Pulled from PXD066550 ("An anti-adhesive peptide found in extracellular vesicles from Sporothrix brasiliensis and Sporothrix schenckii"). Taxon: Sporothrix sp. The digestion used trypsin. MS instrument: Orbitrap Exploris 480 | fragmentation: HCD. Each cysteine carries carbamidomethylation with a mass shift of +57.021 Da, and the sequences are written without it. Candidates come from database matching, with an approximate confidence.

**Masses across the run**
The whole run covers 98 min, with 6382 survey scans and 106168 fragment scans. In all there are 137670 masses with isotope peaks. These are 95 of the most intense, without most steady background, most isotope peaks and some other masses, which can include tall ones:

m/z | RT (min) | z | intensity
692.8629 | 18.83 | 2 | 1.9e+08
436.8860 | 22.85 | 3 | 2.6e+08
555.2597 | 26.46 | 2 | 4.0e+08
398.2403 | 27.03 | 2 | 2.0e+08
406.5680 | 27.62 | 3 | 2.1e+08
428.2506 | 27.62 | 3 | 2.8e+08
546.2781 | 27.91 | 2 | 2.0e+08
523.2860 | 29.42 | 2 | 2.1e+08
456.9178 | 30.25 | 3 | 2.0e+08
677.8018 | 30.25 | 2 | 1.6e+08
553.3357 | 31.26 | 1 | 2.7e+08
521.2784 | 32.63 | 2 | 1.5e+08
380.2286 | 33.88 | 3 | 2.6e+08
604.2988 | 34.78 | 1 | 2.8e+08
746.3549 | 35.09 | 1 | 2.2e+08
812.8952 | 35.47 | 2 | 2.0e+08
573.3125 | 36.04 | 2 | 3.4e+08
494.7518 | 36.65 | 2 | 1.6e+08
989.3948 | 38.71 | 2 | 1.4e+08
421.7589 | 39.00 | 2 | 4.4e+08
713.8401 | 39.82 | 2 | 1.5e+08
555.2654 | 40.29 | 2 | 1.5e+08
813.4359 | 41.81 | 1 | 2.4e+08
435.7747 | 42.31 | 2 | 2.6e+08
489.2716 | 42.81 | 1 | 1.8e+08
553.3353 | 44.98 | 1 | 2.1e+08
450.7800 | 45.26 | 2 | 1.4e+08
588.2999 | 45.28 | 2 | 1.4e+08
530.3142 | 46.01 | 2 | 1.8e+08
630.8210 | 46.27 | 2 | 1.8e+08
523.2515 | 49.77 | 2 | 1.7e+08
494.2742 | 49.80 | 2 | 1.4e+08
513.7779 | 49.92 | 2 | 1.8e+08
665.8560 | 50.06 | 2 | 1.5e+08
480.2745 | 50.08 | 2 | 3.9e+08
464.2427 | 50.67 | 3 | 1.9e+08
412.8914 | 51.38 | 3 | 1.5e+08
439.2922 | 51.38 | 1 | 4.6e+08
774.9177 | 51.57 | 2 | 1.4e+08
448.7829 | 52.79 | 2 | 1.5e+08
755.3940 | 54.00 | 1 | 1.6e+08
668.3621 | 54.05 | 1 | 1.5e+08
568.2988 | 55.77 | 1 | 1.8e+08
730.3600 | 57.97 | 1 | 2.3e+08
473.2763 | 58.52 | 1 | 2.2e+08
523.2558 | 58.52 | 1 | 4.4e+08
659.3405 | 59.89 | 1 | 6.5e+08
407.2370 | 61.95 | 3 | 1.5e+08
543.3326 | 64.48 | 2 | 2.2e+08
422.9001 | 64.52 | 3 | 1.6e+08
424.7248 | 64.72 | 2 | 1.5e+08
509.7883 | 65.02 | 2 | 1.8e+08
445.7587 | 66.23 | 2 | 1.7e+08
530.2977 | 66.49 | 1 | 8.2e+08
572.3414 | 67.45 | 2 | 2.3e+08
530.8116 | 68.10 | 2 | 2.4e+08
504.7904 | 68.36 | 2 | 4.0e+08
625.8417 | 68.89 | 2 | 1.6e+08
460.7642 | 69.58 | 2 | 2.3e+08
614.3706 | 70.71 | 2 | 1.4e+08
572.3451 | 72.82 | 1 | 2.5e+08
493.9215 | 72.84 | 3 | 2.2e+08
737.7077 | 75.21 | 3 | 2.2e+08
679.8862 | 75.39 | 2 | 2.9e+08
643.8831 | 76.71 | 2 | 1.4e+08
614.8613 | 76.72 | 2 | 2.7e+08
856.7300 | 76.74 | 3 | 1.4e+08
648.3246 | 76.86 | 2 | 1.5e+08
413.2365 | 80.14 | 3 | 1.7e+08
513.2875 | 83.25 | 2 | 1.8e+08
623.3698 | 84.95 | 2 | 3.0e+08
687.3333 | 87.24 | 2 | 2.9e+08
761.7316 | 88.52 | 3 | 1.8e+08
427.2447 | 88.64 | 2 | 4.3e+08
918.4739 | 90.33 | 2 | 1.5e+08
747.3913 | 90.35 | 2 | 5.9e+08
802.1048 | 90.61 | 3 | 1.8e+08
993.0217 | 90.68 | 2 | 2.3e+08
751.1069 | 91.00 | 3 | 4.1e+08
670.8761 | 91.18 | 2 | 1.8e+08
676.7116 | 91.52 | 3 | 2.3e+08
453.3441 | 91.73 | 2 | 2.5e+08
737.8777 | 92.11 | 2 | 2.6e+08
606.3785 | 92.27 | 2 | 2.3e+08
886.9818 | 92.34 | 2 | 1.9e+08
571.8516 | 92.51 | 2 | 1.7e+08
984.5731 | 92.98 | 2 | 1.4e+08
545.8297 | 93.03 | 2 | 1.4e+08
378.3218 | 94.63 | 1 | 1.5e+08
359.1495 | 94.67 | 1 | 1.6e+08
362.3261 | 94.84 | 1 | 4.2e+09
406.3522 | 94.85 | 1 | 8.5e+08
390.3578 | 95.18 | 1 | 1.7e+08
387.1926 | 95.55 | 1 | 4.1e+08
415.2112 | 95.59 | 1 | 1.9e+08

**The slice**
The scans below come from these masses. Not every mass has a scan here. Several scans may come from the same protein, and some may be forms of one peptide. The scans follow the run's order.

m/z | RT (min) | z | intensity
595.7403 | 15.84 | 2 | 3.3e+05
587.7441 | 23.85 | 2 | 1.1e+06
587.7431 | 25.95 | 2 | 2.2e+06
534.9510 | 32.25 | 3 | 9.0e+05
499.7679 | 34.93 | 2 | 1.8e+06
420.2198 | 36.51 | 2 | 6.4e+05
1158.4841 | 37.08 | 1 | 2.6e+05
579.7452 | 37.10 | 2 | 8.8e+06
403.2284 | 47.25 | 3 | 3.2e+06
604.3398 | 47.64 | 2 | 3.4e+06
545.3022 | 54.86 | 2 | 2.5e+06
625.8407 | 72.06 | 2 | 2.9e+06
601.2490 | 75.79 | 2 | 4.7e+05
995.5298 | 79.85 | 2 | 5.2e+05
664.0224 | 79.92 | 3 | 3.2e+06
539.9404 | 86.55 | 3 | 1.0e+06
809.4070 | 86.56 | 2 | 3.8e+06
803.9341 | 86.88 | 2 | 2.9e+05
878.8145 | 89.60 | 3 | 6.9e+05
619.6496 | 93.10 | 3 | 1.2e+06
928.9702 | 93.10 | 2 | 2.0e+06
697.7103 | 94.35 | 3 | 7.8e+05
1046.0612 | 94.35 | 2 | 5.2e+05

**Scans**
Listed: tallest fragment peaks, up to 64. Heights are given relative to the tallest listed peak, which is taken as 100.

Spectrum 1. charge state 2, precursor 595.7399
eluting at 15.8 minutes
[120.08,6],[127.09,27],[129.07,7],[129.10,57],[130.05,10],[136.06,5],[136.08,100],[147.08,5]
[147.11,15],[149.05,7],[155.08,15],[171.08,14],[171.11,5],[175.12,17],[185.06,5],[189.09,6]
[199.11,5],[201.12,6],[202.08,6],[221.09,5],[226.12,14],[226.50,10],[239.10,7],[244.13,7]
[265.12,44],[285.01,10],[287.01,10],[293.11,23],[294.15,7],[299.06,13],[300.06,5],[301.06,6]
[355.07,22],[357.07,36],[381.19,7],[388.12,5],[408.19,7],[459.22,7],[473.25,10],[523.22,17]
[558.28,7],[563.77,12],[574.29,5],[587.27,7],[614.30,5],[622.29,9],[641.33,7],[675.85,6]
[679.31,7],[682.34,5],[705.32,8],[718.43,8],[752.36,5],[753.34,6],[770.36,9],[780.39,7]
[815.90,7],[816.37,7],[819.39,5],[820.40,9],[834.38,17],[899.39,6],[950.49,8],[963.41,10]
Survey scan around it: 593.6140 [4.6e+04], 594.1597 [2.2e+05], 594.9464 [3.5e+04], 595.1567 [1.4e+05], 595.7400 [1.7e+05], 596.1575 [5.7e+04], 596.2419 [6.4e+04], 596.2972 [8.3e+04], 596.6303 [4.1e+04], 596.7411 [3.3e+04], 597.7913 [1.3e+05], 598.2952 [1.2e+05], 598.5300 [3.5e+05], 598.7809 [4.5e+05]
Peak labels: y1-18 (129.10) | Imm-Y (136.08) | y1 (147.11) | a2 (265.12) | b2 (293.11) | y2 (294.15) | y3 (408.19) | y4-64 (459.22) | y4 (523.22) | y5 (622.29) | y6-64 (705.32) | y8-64 (963.41)
Best match: YEEM[Oxidation]VDNM[Oxidation]K, firm
Source protein: 14-3-3 protein (BMH1, A0ABP0BRB1, Sporothrix eucalyptigena)

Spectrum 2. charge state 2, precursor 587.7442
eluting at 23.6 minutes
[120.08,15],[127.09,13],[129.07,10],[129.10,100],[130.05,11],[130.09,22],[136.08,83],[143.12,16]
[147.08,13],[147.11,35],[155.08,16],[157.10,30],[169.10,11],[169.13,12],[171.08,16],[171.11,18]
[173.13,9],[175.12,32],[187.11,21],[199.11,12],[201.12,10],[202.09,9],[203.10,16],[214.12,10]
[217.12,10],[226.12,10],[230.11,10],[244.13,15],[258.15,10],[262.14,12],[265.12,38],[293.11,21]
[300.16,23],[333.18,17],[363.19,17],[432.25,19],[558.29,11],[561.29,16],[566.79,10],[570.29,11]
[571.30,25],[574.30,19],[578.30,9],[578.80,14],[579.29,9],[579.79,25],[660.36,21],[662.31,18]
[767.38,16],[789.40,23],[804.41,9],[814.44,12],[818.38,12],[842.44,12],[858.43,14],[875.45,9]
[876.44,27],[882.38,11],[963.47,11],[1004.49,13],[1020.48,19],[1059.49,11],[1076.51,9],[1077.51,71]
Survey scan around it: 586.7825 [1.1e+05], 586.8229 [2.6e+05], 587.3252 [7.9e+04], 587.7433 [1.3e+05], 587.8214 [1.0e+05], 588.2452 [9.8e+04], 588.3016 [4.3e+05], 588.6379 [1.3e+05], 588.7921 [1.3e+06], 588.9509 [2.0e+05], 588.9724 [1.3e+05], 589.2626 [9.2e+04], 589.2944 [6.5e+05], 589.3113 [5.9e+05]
Peak labels: y1-18 (129.10) | y1-17 (130.09) | Imm-Y (136.08) | y1 (147.11) | a2 (265.12) | b2 (293.11) | y7 (882.38)
Best match: YEEM[Oxidation]VDNMK, fair / YEEMVDNM[Oxidation]K, speculative
Source protein: 14-3-3 protein (BMH1, A0ABP0BRB1, Sporothrix eucalyptigena)

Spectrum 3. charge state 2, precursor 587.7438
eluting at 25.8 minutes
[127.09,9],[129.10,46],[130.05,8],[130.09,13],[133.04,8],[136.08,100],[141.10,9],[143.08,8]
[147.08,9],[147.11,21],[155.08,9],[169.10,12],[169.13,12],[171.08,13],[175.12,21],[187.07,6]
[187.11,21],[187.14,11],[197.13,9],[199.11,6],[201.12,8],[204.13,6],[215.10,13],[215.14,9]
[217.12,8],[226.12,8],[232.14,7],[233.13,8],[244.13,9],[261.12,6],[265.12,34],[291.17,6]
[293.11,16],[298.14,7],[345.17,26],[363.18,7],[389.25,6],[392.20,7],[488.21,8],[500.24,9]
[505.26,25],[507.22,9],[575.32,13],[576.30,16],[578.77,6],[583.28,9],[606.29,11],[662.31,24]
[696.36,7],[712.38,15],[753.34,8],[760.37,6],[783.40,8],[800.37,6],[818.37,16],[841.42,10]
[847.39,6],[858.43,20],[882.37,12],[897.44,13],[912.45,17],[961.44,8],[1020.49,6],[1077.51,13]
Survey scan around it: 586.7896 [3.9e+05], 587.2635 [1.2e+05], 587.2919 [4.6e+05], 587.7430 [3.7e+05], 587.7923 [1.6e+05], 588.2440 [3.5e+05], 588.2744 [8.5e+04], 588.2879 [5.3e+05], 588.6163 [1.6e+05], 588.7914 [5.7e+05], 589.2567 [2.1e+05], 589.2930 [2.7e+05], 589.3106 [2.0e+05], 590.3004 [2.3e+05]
Against scan 1, the neutral mass is about 15.99 Da lighter. The peaks in common include that scan's b2 and y1. Shifted by that mass: that scan's y3 to 392.20, y4 to 507.22, y5 to 606.29.
Peak labels: y1-18 (129.10) | y1-17 (130.09) | Imm-Y (136.08) | y1 (147.11) | y2-17 (261.12) | a2 (265.12) | b2 (293.11) | y3 (392.20) | y4 (507.22) | y5 (606.29) | y6 (753.34) | y7-64 (818.37) | y7 (882.37)
Best match: YEEM[Oxidation]VDNMK, firm
Source protein: 14-3-3 protein (BMH1, A0ABP0BRB1, Sporothrix eucalyptigena)

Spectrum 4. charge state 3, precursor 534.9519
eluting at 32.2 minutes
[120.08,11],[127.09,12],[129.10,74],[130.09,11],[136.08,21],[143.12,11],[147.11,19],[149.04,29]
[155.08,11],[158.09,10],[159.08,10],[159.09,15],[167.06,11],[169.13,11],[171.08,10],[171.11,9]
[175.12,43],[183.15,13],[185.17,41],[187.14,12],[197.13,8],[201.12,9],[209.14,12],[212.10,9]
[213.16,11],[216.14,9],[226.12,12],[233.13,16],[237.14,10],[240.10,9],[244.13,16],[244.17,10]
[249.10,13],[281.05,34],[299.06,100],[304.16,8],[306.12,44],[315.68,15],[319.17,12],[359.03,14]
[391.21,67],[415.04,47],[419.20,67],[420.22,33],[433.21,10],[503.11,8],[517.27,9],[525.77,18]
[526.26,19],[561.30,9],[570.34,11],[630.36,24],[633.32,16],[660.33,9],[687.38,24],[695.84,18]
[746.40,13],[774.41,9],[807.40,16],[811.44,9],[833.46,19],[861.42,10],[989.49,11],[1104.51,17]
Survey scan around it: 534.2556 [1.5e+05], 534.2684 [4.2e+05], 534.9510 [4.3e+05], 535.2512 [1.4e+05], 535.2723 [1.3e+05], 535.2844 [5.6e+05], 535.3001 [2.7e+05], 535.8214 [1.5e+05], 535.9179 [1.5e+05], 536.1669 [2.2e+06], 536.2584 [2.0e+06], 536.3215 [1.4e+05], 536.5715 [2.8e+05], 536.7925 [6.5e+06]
Peak labels: y1-17 (158.09) | y1 (175.12) | a2 (185.17) | b2 (213.16) | y2 (304.16) | b8-18^2 (420.22) | y3 (433.21) | y5 (633.32) | y11^2 (660.33) | y12^2 (695.84) | y6 (746.40) | y7 (861.42) | y8 (989.49) | y9 (1104.51)
Best match: IVASKDQDLTVEER, firm
Source protein: 14-3-3 protein (BMH1, A0ABP0BRB1, Sporothrix eucalyptigena)

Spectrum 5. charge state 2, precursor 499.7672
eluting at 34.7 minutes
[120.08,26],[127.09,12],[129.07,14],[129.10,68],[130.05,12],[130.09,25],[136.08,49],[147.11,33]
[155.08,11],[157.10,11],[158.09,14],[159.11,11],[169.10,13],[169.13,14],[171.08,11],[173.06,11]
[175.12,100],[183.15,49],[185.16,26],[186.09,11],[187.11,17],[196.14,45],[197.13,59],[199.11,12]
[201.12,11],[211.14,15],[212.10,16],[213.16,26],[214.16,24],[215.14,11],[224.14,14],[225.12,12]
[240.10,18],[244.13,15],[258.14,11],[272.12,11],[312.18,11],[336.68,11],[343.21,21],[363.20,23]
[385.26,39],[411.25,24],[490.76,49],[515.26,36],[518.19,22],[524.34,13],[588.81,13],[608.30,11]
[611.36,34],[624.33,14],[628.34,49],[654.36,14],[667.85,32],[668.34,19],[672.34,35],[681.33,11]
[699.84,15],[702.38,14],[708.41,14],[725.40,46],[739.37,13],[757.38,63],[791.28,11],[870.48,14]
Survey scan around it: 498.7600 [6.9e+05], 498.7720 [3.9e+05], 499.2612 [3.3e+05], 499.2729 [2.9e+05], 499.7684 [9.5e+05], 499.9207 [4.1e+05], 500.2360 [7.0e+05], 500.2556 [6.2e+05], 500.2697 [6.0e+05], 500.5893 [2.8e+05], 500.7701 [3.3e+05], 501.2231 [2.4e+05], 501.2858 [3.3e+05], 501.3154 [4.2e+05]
Peak labels: y1-17 (158.09) | y1 (175.12) | a2 (214.16) | b2-18 (224.14) | b2-17 (225.12) | y3 (385.26) | p-18^2 (490.76) | y5 (628.34) | y6-18 (739.37) | y6 (757.38) | y7 (870.48)
Best match: QLEENPLR, good
Source protein: Integral membrane protein (SEUCBS140593_002891, A0ABP0BA91, Sporothrix eucalyptigena)

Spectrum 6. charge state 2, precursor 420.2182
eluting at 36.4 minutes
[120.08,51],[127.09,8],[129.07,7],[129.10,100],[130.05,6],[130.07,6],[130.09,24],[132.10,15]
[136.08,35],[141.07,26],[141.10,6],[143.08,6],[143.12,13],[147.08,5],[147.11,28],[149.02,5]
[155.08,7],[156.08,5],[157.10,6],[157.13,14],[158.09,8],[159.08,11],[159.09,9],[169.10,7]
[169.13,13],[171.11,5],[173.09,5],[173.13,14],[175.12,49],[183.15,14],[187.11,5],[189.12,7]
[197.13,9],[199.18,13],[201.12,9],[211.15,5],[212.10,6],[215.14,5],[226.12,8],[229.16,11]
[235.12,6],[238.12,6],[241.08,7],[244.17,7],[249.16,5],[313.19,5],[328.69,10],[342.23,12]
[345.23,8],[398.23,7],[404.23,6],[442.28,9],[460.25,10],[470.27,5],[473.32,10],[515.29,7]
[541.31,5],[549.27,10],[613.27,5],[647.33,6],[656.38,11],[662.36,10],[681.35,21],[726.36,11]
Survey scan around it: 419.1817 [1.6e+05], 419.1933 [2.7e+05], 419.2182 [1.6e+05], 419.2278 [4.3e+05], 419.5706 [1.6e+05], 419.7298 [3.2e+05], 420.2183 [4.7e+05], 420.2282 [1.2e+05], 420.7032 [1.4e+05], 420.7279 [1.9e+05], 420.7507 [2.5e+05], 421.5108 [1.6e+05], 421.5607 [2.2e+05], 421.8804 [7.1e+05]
Peak labels: none made
Best match: not identified

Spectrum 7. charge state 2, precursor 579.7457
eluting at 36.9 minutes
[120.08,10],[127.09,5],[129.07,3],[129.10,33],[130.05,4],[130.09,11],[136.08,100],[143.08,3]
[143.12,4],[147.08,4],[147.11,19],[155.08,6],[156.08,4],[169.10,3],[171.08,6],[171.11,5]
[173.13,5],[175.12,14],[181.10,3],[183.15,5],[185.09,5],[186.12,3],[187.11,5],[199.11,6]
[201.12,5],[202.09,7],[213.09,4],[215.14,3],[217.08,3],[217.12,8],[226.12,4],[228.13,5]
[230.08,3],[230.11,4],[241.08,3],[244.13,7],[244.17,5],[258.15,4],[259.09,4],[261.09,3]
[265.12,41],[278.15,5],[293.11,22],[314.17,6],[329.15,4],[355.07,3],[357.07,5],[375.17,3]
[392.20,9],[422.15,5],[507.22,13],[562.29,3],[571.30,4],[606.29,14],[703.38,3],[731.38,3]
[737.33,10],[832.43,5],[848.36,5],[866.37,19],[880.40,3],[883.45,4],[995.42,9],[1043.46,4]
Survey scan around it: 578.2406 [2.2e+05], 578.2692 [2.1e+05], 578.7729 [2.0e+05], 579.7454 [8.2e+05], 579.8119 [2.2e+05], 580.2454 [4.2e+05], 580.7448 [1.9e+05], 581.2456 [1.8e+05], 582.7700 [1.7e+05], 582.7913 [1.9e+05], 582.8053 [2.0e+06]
Compared with scan 3, the neutral mass is about 16.00 Da lighter. Recurring here: scan 3's b2, y1, y3, y4 and y5. Shifted by that mass: scan 3's y6 to 737.33, y7 to 866.37.
Peak labels: y1-18 (129.10) | y1-17 (130.09) | Imm-Y (136.08) | y1 (147.11) | internal DN (230.08) | internal EE-18 (241.08) | internal EE (259.09) | internal EM (261.09) | a2 (265.12) | y2 (278.15) | b2 (293.11) | internal VDN (329.15) | y3-17 (375.17) | y3 (392.20) | b3 (422.15) | y4 (507.22) | y5 (606.29) | y6 (737.33) | y7-18 (848.36) | y7 (866.37) | y8 (995.42)
Best match: YEEMVDNMK, firm
Source protein: 14-3-3 protein (BMH1, A0ABP0BRB1, Sporothrix eucalyptigena)

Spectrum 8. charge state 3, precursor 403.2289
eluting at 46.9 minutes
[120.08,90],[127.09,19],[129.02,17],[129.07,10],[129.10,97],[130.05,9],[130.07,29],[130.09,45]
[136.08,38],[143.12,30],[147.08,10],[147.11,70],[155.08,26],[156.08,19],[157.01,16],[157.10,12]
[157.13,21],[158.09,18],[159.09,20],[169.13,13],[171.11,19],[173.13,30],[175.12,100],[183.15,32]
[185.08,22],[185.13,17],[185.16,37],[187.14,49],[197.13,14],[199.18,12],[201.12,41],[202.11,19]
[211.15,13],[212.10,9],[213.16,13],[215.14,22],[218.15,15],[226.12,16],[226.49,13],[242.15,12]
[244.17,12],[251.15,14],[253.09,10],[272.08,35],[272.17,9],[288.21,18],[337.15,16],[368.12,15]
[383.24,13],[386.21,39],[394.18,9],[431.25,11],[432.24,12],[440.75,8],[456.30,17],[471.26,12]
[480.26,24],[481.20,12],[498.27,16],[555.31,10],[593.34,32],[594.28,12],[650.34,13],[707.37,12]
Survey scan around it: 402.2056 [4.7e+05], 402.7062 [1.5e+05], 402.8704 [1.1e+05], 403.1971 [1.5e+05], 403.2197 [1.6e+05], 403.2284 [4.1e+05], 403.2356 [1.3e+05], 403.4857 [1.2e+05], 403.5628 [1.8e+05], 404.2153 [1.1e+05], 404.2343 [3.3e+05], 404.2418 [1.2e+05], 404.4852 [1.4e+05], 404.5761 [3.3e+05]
Peak labels: y1-18 (129.10) | y1-17 (130.09) | y1 (147.11) | a2 (185.16) | y2-17 (201.12) | b2 (213.16) | y2 (218.15) | y7^2 (383.24) | y8^2 (440.75) | y9^2 (498.27)
Best match: VLDDHLIPSAK, good
Source protein: 14-3-3 protein (BMH1, A0ABP0BRB1, Sporothrix eucalyptigena)

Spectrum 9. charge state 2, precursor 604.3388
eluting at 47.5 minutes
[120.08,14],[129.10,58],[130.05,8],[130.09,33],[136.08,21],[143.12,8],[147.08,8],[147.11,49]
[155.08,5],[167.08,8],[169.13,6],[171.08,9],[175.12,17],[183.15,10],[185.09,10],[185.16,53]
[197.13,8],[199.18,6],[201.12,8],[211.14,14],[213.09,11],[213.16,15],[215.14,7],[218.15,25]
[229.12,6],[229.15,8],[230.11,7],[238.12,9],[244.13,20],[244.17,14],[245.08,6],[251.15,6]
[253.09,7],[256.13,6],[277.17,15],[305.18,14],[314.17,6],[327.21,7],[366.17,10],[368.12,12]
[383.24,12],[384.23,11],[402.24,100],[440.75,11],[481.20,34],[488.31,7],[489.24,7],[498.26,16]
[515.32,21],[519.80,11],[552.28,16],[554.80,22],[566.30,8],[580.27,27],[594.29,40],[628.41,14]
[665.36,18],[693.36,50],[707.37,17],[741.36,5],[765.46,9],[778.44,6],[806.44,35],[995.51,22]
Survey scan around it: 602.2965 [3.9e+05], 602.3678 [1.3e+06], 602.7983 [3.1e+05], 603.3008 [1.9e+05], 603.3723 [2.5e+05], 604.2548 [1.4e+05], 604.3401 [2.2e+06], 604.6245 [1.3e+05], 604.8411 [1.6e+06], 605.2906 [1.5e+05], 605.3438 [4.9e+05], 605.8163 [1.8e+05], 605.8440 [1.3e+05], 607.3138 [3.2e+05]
Same neutral mass as scan 8, in a different charge state. Recurring here: that scan's b2, y1, y2, y7^2, y8^2 and y9^2.
Peak labels: y1-18 (129.10) | y1-17 (130.09) | y1 (147.11) | internal PS-18 (167.08) | internal IP-28 (183.15) | internal PS (185.09) | a2 (185.16) | y2-17 (201.12) | internal IP (211.14) | b2 (213.16) | y2 (218.15) | internal LD (229.12) | internal PSA-18 (238.12) | internal HL (251.15) | internal DH (253.09) | internal PSA (256.13) | y3 (305.18) | internal DDH (368.12) | y7^2 (383.24) | y4-18 (384.23) | y4 (402.24) | y8^2 (440.75) | internal LDDH (481.20) | y9^2 (498.26) | y5 (515.32) | a5 (552.28) | y10^2 (554.80) | b5 (580.27) | y6 (628.41) | a6 (665.36) | b6 (693.36) | y7 (765.46) | a7 (778.44) | b7 (806.44) | y9 (995.51)
Best match: VLDDHLIPSAK, firm
Source protein: 14-3-3 protein (BMH1, A0ABP0BRB1, Sporothrix eucalyptigena)

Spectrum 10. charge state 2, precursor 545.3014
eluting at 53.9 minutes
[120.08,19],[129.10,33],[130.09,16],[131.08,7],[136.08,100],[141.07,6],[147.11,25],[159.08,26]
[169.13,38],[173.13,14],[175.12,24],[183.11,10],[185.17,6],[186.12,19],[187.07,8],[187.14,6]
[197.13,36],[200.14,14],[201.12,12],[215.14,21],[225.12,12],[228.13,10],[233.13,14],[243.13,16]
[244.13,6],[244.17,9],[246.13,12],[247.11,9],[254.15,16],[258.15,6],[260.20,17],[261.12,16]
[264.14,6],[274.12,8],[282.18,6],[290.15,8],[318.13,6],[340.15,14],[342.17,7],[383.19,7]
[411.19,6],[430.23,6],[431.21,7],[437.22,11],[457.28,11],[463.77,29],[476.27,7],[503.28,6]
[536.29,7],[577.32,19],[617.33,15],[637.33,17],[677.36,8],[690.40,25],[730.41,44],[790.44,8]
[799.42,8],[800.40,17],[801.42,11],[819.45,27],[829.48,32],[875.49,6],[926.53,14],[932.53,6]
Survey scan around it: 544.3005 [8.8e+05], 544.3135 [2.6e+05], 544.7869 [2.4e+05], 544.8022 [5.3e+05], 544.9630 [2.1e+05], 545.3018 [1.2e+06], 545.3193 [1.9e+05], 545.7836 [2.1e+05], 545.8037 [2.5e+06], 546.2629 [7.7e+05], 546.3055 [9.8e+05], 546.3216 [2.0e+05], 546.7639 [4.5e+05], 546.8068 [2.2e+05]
Peak labels: y1-18 (129.10) | y1-17 (130.09) | Imm-Y (136.08) | y1 (147.11) | a2 (233.13) | y2-18 (258.15) | b2 (261.12) | internal LNN (342.17) | y8^2 (463.77) | y4 (503.28) | p-18^2 (536.29) | y5 (617.33) | y6 (730.41) | y7 (829.48) | y8 (926.53)
Best match: YPVLNNLEK, firm
Source protein: Protein YOP1 (YOP1, A0ABP0E6Y6, Sporothrix epigloea)

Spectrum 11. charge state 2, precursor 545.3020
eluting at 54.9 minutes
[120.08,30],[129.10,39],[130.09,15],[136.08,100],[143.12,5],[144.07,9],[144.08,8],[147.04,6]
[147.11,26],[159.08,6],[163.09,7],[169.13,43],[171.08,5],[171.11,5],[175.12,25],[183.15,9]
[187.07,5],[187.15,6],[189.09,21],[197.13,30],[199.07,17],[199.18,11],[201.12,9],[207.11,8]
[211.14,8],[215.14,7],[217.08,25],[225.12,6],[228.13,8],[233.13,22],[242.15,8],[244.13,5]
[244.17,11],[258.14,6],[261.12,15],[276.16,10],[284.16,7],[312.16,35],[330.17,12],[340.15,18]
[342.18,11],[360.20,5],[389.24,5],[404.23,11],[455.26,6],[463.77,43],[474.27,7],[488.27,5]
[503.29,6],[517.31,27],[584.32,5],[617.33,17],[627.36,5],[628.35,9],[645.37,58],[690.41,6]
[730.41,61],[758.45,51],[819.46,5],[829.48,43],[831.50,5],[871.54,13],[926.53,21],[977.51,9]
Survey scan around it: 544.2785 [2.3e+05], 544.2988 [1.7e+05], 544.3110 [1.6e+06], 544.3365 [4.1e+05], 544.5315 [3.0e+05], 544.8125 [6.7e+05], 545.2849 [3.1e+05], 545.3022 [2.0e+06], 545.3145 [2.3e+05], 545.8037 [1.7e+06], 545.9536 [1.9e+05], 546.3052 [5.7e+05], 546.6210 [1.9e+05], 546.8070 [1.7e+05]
Same precursor as scan 10. The peaks in common include scan 10's b2, y1, y5, y6, y7, y8 and y8^2.
Peak labels: y1-18 (129.10) | y1-17 (130.09) | Imm-Y (136.08) | y1 (147.11) | a2 (233.13) | y2-18 (258.14) | b2 (261.12) | b3-18 (342.18) | b3 (360.20) | y3 (389.24) | b4-18 (455.26) | y8^2 (463.77) | y5 (617.33) | y6 (730.41) | y7 (829.48) | y8 (926.53)
Best match: YPVLNNLEK, firm
Source protein: Protein YOP1 (YOP1, A0ABP0E6Y6, Sporothrix epigloea)

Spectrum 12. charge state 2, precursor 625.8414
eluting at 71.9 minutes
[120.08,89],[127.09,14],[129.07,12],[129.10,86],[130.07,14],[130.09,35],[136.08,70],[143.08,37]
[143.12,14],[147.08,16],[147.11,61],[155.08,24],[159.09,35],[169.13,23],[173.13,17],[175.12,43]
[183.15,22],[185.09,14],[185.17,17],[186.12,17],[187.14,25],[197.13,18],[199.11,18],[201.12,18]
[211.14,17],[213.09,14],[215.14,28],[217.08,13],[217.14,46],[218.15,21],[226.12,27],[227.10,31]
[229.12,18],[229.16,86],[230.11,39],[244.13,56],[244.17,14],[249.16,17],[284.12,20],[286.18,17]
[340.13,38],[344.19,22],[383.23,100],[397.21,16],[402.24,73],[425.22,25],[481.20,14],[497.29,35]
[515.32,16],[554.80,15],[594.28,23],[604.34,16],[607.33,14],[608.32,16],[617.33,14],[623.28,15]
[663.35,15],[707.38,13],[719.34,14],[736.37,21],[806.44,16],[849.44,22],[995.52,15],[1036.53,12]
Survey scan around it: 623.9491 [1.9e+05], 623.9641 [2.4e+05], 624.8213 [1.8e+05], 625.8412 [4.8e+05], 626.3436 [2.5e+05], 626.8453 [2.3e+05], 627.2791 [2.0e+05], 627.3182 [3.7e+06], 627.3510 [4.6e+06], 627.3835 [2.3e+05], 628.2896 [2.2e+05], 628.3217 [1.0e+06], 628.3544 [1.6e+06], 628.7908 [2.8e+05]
Relative to scan 9, this peptide measures about 43.01 Da heavier. The peaks in common include that scan's y1, y2, y4, y5, y9 and y10^2. Moved by the same mass: that scan's b5 to 623.28, b6 to 736.37, b7 to 849.44.
Peak labels: y1-18 (129.10) | y1-17 (130.09) | b1 (143.08) | y1 (147.11) | y2-17 (201.12) | y2 (218.15) | y5-18^2 (249.16) | y4 (402.24) | internal LDDH (481.20) | y5 (515.32) | y10^2 (554.80) | p-17^2 (617.33) | b5 (623.28) | b6 (736.37) | b7 (849.44) | y9 (995.52)
Best match: [Carbamyl]-VLDDHLIPSAK, good
Source protein: 14-3-3 protein (BMH1, A0ABP0BRB1, Sporothrix eucalyptigena)

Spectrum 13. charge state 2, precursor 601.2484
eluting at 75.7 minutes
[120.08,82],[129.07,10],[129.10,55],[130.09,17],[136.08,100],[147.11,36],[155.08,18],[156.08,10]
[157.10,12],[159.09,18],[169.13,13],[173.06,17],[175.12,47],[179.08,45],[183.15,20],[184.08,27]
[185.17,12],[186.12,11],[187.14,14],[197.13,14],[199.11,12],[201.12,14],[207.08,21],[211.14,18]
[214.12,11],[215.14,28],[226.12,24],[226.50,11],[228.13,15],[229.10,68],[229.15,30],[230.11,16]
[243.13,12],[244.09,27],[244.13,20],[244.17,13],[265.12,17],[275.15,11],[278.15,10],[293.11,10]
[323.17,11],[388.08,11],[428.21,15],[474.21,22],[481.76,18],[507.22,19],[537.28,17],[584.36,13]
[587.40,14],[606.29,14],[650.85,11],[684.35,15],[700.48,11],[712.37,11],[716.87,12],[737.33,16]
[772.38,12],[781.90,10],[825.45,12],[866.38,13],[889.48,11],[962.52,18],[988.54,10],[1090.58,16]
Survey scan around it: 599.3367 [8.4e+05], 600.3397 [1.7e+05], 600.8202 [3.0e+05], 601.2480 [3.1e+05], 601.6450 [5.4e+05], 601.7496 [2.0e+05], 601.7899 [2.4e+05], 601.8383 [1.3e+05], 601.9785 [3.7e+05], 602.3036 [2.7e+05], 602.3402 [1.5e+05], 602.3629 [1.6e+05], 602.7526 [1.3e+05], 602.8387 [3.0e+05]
Compared with scan 7, the neutral mass is about 43.01 Da heavier. Shared peaks include scan 7's y1, y2, y4, y5, y6 and y7.
Peak labels: y1-18 (129.10) | y1-17 (130.09) | Imm-Y (136.08) | y1 (147.11) | a1 (179.08) | b1 (207.08) | y2 (278.15) | y4 (507.22) | y5 (606.29) | y6 (737.33) | y7 (866.38)
Best match: [Carbamyl]-YEEMVDNMK, fair
Source protein: 14-3-3 protein (BMH1, A0ABP0BRB1, Sporothrix eucalyptigena), if the peptide is right

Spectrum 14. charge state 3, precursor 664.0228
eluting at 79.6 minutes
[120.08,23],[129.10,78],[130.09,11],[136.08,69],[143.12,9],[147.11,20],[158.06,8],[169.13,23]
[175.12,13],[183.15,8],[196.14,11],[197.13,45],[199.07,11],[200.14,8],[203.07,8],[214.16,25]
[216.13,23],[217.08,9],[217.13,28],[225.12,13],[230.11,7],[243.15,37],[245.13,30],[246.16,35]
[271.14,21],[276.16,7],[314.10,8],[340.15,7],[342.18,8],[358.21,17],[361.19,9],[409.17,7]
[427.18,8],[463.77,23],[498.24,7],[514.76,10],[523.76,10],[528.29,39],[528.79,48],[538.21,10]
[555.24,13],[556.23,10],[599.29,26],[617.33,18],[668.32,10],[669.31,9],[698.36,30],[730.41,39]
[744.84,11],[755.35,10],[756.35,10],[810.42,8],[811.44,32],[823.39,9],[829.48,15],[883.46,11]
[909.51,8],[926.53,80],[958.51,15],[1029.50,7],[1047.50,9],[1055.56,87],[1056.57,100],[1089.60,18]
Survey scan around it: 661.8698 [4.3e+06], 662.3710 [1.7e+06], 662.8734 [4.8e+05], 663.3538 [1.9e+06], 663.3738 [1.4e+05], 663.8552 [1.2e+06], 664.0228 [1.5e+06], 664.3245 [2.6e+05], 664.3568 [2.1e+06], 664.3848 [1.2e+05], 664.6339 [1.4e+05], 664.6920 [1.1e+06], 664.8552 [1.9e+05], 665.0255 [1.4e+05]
Against scan 11, this peptide measures about 900.46 Da heavier. Shared peaks include scan 11's y1, y5, y6, y7, y8 and y8^2.
Peak labels: y1-18 (129.10) | y1-17 (130.09) | Imm-Y (136.08) | y1 (147.11) | a2 (214.16) | b2-17 (225.12) | y2 (276.16) | b3-17 (340.15) | internal LNN (342.18) | b4-17 (427.18) | y8^2 (463.77) | b9-18^2 (523.76) | b5-18 (555.24) | b5-17 (556.23) | y5 (617.33) | b6-18 (668.32) | b6-17 (669.31) | y6 (730.41) | b7-18 (755.35) | b7-17 (756.35) | y7 (829.48) | b8-18 (883.46) | y8-17 (909.51) | y8 (926.53) | b9-17 (1047.50) | y9 (1089.60)
Best match: QLDSELSKYPVLNNLEK, good
Source protein: Protein YOP1 (YOP1, A0ABP0E6Y6, Sporothrix epigloea)

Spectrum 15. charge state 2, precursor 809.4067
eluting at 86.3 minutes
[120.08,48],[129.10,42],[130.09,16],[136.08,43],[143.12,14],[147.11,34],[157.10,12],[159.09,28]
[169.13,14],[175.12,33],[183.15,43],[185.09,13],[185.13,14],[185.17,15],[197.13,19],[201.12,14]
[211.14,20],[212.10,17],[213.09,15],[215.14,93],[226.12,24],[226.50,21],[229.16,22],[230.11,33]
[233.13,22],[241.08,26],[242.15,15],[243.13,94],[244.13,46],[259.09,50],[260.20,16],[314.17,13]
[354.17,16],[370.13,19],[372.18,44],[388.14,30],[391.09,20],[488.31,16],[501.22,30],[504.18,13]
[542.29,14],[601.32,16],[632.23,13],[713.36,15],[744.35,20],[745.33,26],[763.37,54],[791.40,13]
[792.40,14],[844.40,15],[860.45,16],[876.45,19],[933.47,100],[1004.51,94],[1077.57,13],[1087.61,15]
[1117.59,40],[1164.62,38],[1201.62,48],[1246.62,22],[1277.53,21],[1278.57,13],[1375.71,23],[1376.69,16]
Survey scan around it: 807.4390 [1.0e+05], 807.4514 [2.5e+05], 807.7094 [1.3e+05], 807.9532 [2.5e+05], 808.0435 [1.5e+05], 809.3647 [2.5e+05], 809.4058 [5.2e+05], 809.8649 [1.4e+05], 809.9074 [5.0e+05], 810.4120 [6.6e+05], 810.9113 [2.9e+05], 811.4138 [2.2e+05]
Peak labels: y1-18 (129.10) | y1-17 (130.09) | y1 (147.11) | a2 (215.14) | internal LAG (242.15) | b2 (243.13) | y2 (260.20) | internal ELA (314.17) | b3-18 (354.17) | internal EEE-18 (370.13) | b3 (372.18) | internal EEE (388.14) | internal CDD (391.09) | y4 (488.31) | b4 (501.22) | internal ICDD (504.18) | y13-17^2 (744.35) | y6 (763.37) | y7 (876.45) | y8 (933.47) | y9 (1004.51) | y10 (1117.59)
Best match: IEEELAGICDDILK, firm
Source protein: 14-3-3 protein (BMH1, A0ABP0BRB1, Sporothrix eucalyptigena)

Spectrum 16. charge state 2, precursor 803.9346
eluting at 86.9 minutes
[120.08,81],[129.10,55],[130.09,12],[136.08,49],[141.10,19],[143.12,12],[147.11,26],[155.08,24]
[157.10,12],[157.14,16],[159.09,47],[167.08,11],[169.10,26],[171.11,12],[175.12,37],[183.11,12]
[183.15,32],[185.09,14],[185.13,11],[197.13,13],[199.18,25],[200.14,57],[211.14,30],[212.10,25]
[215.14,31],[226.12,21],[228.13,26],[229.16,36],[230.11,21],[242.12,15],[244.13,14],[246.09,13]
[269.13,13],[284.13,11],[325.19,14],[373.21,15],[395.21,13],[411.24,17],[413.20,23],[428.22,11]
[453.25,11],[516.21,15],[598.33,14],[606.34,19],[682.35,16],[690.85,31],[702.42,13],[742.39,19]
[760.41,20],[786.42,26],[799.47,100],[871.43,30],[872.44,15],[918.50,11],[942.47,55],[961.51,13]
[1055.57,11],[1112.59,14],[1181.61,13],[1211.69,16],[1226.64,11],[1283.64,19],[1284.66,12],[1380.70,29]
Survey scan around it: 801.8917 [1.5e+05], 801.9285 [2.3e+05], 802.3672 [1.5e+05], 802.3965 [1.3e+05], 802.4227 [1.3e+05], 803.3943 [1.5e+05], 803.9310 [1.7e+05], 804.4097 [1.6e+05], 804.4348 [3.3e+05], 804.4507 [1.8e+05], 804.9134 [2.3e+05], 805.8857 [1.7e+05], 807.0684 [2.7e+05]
Peak labels: Imm-F (120.08) | Imm-Y (136.08) | y1 (175.12) | a2 (199.18) | internal PGN (269.13) | y3 (395.21) | y13-17^2 (682.35) | y13^2 (690.85) | y6 (742.39) | y7 (871.43) | y8 (942.47) | y9 (1055.57) | y10 (1112.59) | y11 (1226.64) | y12 (1283.64) | y13 (1380.70)
Best match: ILPGNGLAEFTVGYR, firm
Source protein: DNA-directed RNA polymerase subunit (RPB7, A0ABP0C6Z2, Sporothrix eucalyptigena)

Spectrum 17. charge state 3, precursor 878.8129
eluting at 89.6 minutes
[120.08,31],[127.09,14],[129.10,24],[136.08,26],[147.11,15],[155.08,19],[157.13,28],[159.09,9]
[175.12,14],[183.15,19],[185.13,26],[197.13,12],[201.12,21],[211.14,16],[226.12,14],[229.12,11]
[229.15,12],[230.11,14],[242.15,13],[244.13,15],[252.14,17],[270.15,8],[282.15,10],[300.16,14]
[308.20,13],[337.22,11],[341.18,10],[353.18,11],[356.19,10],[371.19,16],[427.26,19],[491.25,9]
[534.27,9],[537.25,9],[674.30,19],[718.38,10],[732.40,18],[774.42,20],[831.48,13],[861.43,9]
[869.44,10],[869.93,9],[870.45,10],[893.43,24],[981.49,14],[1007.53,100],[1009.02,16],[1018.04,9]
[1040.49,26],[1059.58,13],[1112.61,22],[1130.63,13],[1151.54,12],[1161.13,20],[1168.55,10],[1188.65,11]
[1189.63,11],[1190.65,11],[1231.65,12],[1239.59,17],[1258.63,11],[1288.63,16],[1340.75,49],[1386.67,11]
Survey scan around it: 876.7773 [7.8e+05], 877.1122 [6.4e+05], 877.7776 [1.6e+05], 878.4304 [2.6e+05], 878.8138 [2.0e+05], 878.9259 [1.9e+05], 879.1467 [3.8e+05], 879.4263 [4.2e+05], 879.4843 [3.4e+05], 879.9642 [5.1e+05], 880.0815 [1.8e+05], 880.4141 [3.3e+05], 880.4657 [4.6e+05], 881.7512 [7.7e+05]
Peak labels: a2 (157.13) | y1 (175.12) | b2 (185.13) | internal AGP (226.12) | internal GTA (230.11) | internal LAG (242.15) | internal GPP (252.14) | internal AEV-18 (282.15) | internal AEV (300.16) | internal PPI (308.20) | internal PGTSGH (537.25) | y8 (732.40) | y9 (831.48) | y21^2 (1007.53) | y11 (1059.58) | y23^2 (1112.61) | y12 (1130.63) | y24^2 (1161.13) | y25^2 (1189.63) | y14 (1340.75)
Best match: ALAGPPIPGTSGHHPLAEVVGTALTGGR via the M+1 peak, good
Source protein: Integral membrane protein (SEUCBS140593_002891, A0ABP0BA91, Sporothrix eucalyptigena)

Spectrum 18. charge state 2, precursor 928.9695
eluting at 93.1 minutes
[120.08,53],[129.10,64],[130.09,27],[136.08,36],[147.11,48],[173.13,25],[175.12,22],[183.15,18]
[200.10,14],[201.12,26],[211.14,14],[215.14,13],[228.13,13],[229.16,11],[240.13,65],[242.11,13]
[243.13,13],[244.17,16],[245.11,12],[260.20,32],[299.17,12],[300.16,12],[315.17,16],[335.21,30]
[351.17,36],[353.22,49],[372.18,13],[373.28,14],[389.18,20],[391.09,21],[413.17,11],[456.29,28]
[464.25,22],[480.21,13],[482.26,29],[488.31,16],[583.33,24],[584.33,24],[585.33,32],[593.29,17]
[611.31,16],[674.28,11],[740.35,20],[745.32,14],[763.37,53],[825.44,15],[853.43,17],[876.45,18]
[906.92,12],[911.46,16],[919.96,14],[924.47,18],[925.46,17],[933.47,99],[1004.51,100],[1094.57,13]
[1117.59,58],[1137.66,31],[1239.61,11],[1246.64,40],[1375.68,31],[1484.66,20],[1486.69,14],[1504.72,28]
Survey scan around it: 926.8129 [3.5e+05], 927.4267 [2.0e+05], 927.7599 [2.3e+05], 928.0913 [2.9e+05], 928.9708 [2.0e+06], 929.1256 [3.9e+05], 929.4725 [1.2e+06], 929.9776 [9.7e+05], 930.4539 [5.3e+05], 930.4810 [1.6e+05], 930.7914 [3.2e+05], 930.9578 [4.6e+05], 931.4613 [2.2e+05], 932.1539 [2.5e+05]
Against scan 15, this peptide measures about 239.13 Da heavier. The peaks in common include that scan's y1, y2, y4, y6, y7, y8, y9 and y10. Moved by the same mass: scan 15's b2 to 482.26 (b4 here), b3 to 611.31 (b5 here), b4 to 740.35 (b6 here).
Peak labels: y1-18 (129.10) | y1-17 (130.09) | y1 (147.11) | internal IE-28 (215.14) | b2 (240.13) | internal IE (243.13) | y2 (260.20) | b3-18 (335.21) | b3 (353.22) | internal IEE (372.18) | y3 (373.28) | internal CDD (391.09) | b4-18 (464.25) | b4 (482.26) | y4 (488.31) | b5-18 (593.29) | b5 (611.31) | b6 (740.35) | y6 (763.37) | a7 (825.44) | b7 (853.43) | y7 (876.45) | p-18^2 (919.96) | b8 (924.47) | y8 (933.47) | y9 (1004.51) | b10 (1094.57) | y10 (1117.59) | y11 (1246.64) | y12 (1375.68) | b13 (1484.66) | y13 (1504.72)
Best match: [Gln->pyro-Glu]-QKIEEELAGICDDILK, firm
Source protein: 14-3-3 protein (BMH1, A0ABP0BRB1, Sporothrix eucalyptigena)

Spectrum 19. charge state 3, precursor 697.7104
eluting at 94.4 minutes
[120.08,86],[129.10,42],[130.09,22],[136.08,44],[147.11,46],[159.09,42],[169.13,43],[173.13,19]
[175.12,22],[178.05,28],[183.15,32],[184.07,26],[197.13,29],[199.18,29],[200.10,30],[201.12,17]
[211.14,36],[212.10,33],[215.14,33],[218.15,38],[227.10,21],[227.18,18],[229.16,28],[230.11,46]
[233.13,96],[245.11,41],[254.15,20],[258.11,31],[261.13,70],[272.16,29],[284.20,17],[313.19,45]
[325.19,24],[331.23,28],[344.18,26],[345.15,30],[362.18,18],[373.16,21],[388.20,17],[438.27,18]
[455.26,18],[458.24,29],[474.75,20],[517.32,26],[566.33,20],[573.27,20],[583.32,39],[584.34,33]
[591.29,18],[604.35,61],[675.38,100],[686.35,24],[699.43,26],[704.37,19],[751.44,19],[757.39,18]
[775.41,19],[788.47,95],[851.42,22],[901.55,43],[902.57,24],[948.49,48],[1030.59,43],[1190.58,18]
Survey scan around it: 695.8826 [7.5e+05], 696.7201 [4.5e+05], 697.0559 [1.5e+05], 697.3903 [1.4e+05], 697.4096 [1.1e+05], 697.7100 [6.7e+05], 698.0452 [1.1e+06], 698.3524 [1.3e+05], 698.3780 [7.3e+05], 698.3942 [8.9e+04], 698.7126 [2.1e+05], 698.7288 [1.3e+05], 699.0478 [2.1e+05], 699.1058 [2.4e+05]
Peak labels: y1-18 (129.10) | y1-17 (130.09) | y1 (147.11) | Imm-W (159.09) | b2-64 (197.13) | internal LL-28 (199.18) | y2-17 (201.12) | internal TQ-18 (212.10) | internal LT (215.14) | y2 (218.15) | internal LL (227.18) | internal TQ (230.11) | a2 (233.13) | internal GTL-18 (254.15) | internal QE (258.11) | b2 (261.13) | internal GTL (272.16) | y3 (331.23) | b3 (362.18) | y4 (517.32) | b6-18 (573.27) | b6 (591.29) | y5 (604.35) | y6 (675.38) | b7-18 (686.35) | b7 (704.37) | b8-18 (757.39) | b8 (775.41) | y7 (788.47) | y8 (901.55) | y9 (1030.59) | b12 (1190.58)
Best match: M[Oxidation]LTAGTLAGTQELLASWLAK, firm
Source protein: Integral membrane protein (SEUCBS140593_002891, A0ABP0BA91, Sporothrix eucalyptigena)

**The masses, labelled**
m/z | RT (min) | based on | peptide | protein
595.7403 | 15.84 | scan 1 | YEEM[Oxidation]VDNM[Oxidation]K | BMH1
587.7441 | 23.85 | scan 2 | YEEM[Oxidation]VDNMK (site uncertain) | BMH1
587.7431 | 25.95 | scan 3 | YEEM[Oxidation]VDNMK | BMH1
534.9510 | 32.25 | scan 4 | IVASKDQDLTVEER | BMH1
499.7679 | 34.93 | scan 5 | QLEENPLR | Integral membrane protein (A0ABP0BA91)
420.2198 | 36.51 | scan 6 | unknown | -
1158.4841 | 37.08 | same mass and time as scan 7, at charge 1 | YEEMVDNMK | BMH1
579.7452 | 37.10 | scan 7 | YEEMVDNMK | BMH1
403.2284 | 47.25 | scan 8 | VLDDHLIPSAK | BMH1
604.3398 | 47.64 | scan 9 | VLDDHLIPSAK | BMH1
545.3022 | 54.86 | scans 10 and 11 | YPVLNNLEK | YOP1
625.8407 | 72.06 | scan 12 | [Carbamyl]-VLDDHLIPSAK | BMH1
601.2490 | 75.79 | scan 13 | [Carbamyl]-YEEMVDNMK (uncertain) | BMH1, if the peptide is right
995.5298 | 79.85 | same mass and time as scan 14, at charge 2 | QLDSELSKYPVLNNLEK | YOP1
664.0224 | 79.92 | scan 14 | QLDSELSKYPVLNNLEK | YOP1
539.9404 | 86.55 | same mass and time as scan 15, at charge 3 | IEEELAGICDDILK | BMH1
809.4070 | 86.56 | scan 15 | IEEELAGICDDILK | BMH1
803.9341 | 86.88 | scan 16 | ILPGNGLAEFTVGYR | RPB7
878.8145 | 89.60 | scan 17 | ALAGPPIPGTSGHHPLAEVVGTALTGGR via the M+1 peak | Integral membrane protein (A0ABP0BA91)
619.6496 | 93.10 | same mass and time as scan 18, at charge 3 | [Gln->pyro-Glu]-QKIEEELAGICDDILK | BMH1
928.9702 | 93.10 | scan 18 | [Gln->pyro-Glu]-QKIEEELAGICDDILK | BMH1
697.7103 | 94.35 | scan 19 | M[Oxidation]LTAGTLAGTQELLASWLAK | Integral membrane protein (A0ABP0BA91)
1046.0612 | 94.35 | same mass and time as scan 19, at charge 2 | M[Oxidation]LTAGTLAGTQELLASWLAK | Integral membrane protein (A0ABP0BA91)

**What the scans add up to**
- Scans 1, 2, 3, 4, 7, 8, 9, 12, 15 and 18: 5 peptides of 14-3-3 protein (BMH1, A0ABP0BRB1, Sporothrix eucalyptigena). These scans cover residues 19-41 and 86-112 of its 265 residues. Scan 13 may belong here too.
- Scans 5, 17 and 19: 3 peptides of Integral membrane protein (SEUCBS140593_002891, A0ABP0BA91, Sporothrix eucalyptigena). These scans cover residues 52-79, 94-101 and 104-123 of its 300 residues.
- Scans 10, 11 and 14: 2 peptides of Protein YOP1 (YOP1, A0ABP0E6Y6, Sporothrix epigloea). These scans cover residues 14-30 of its 168 residues.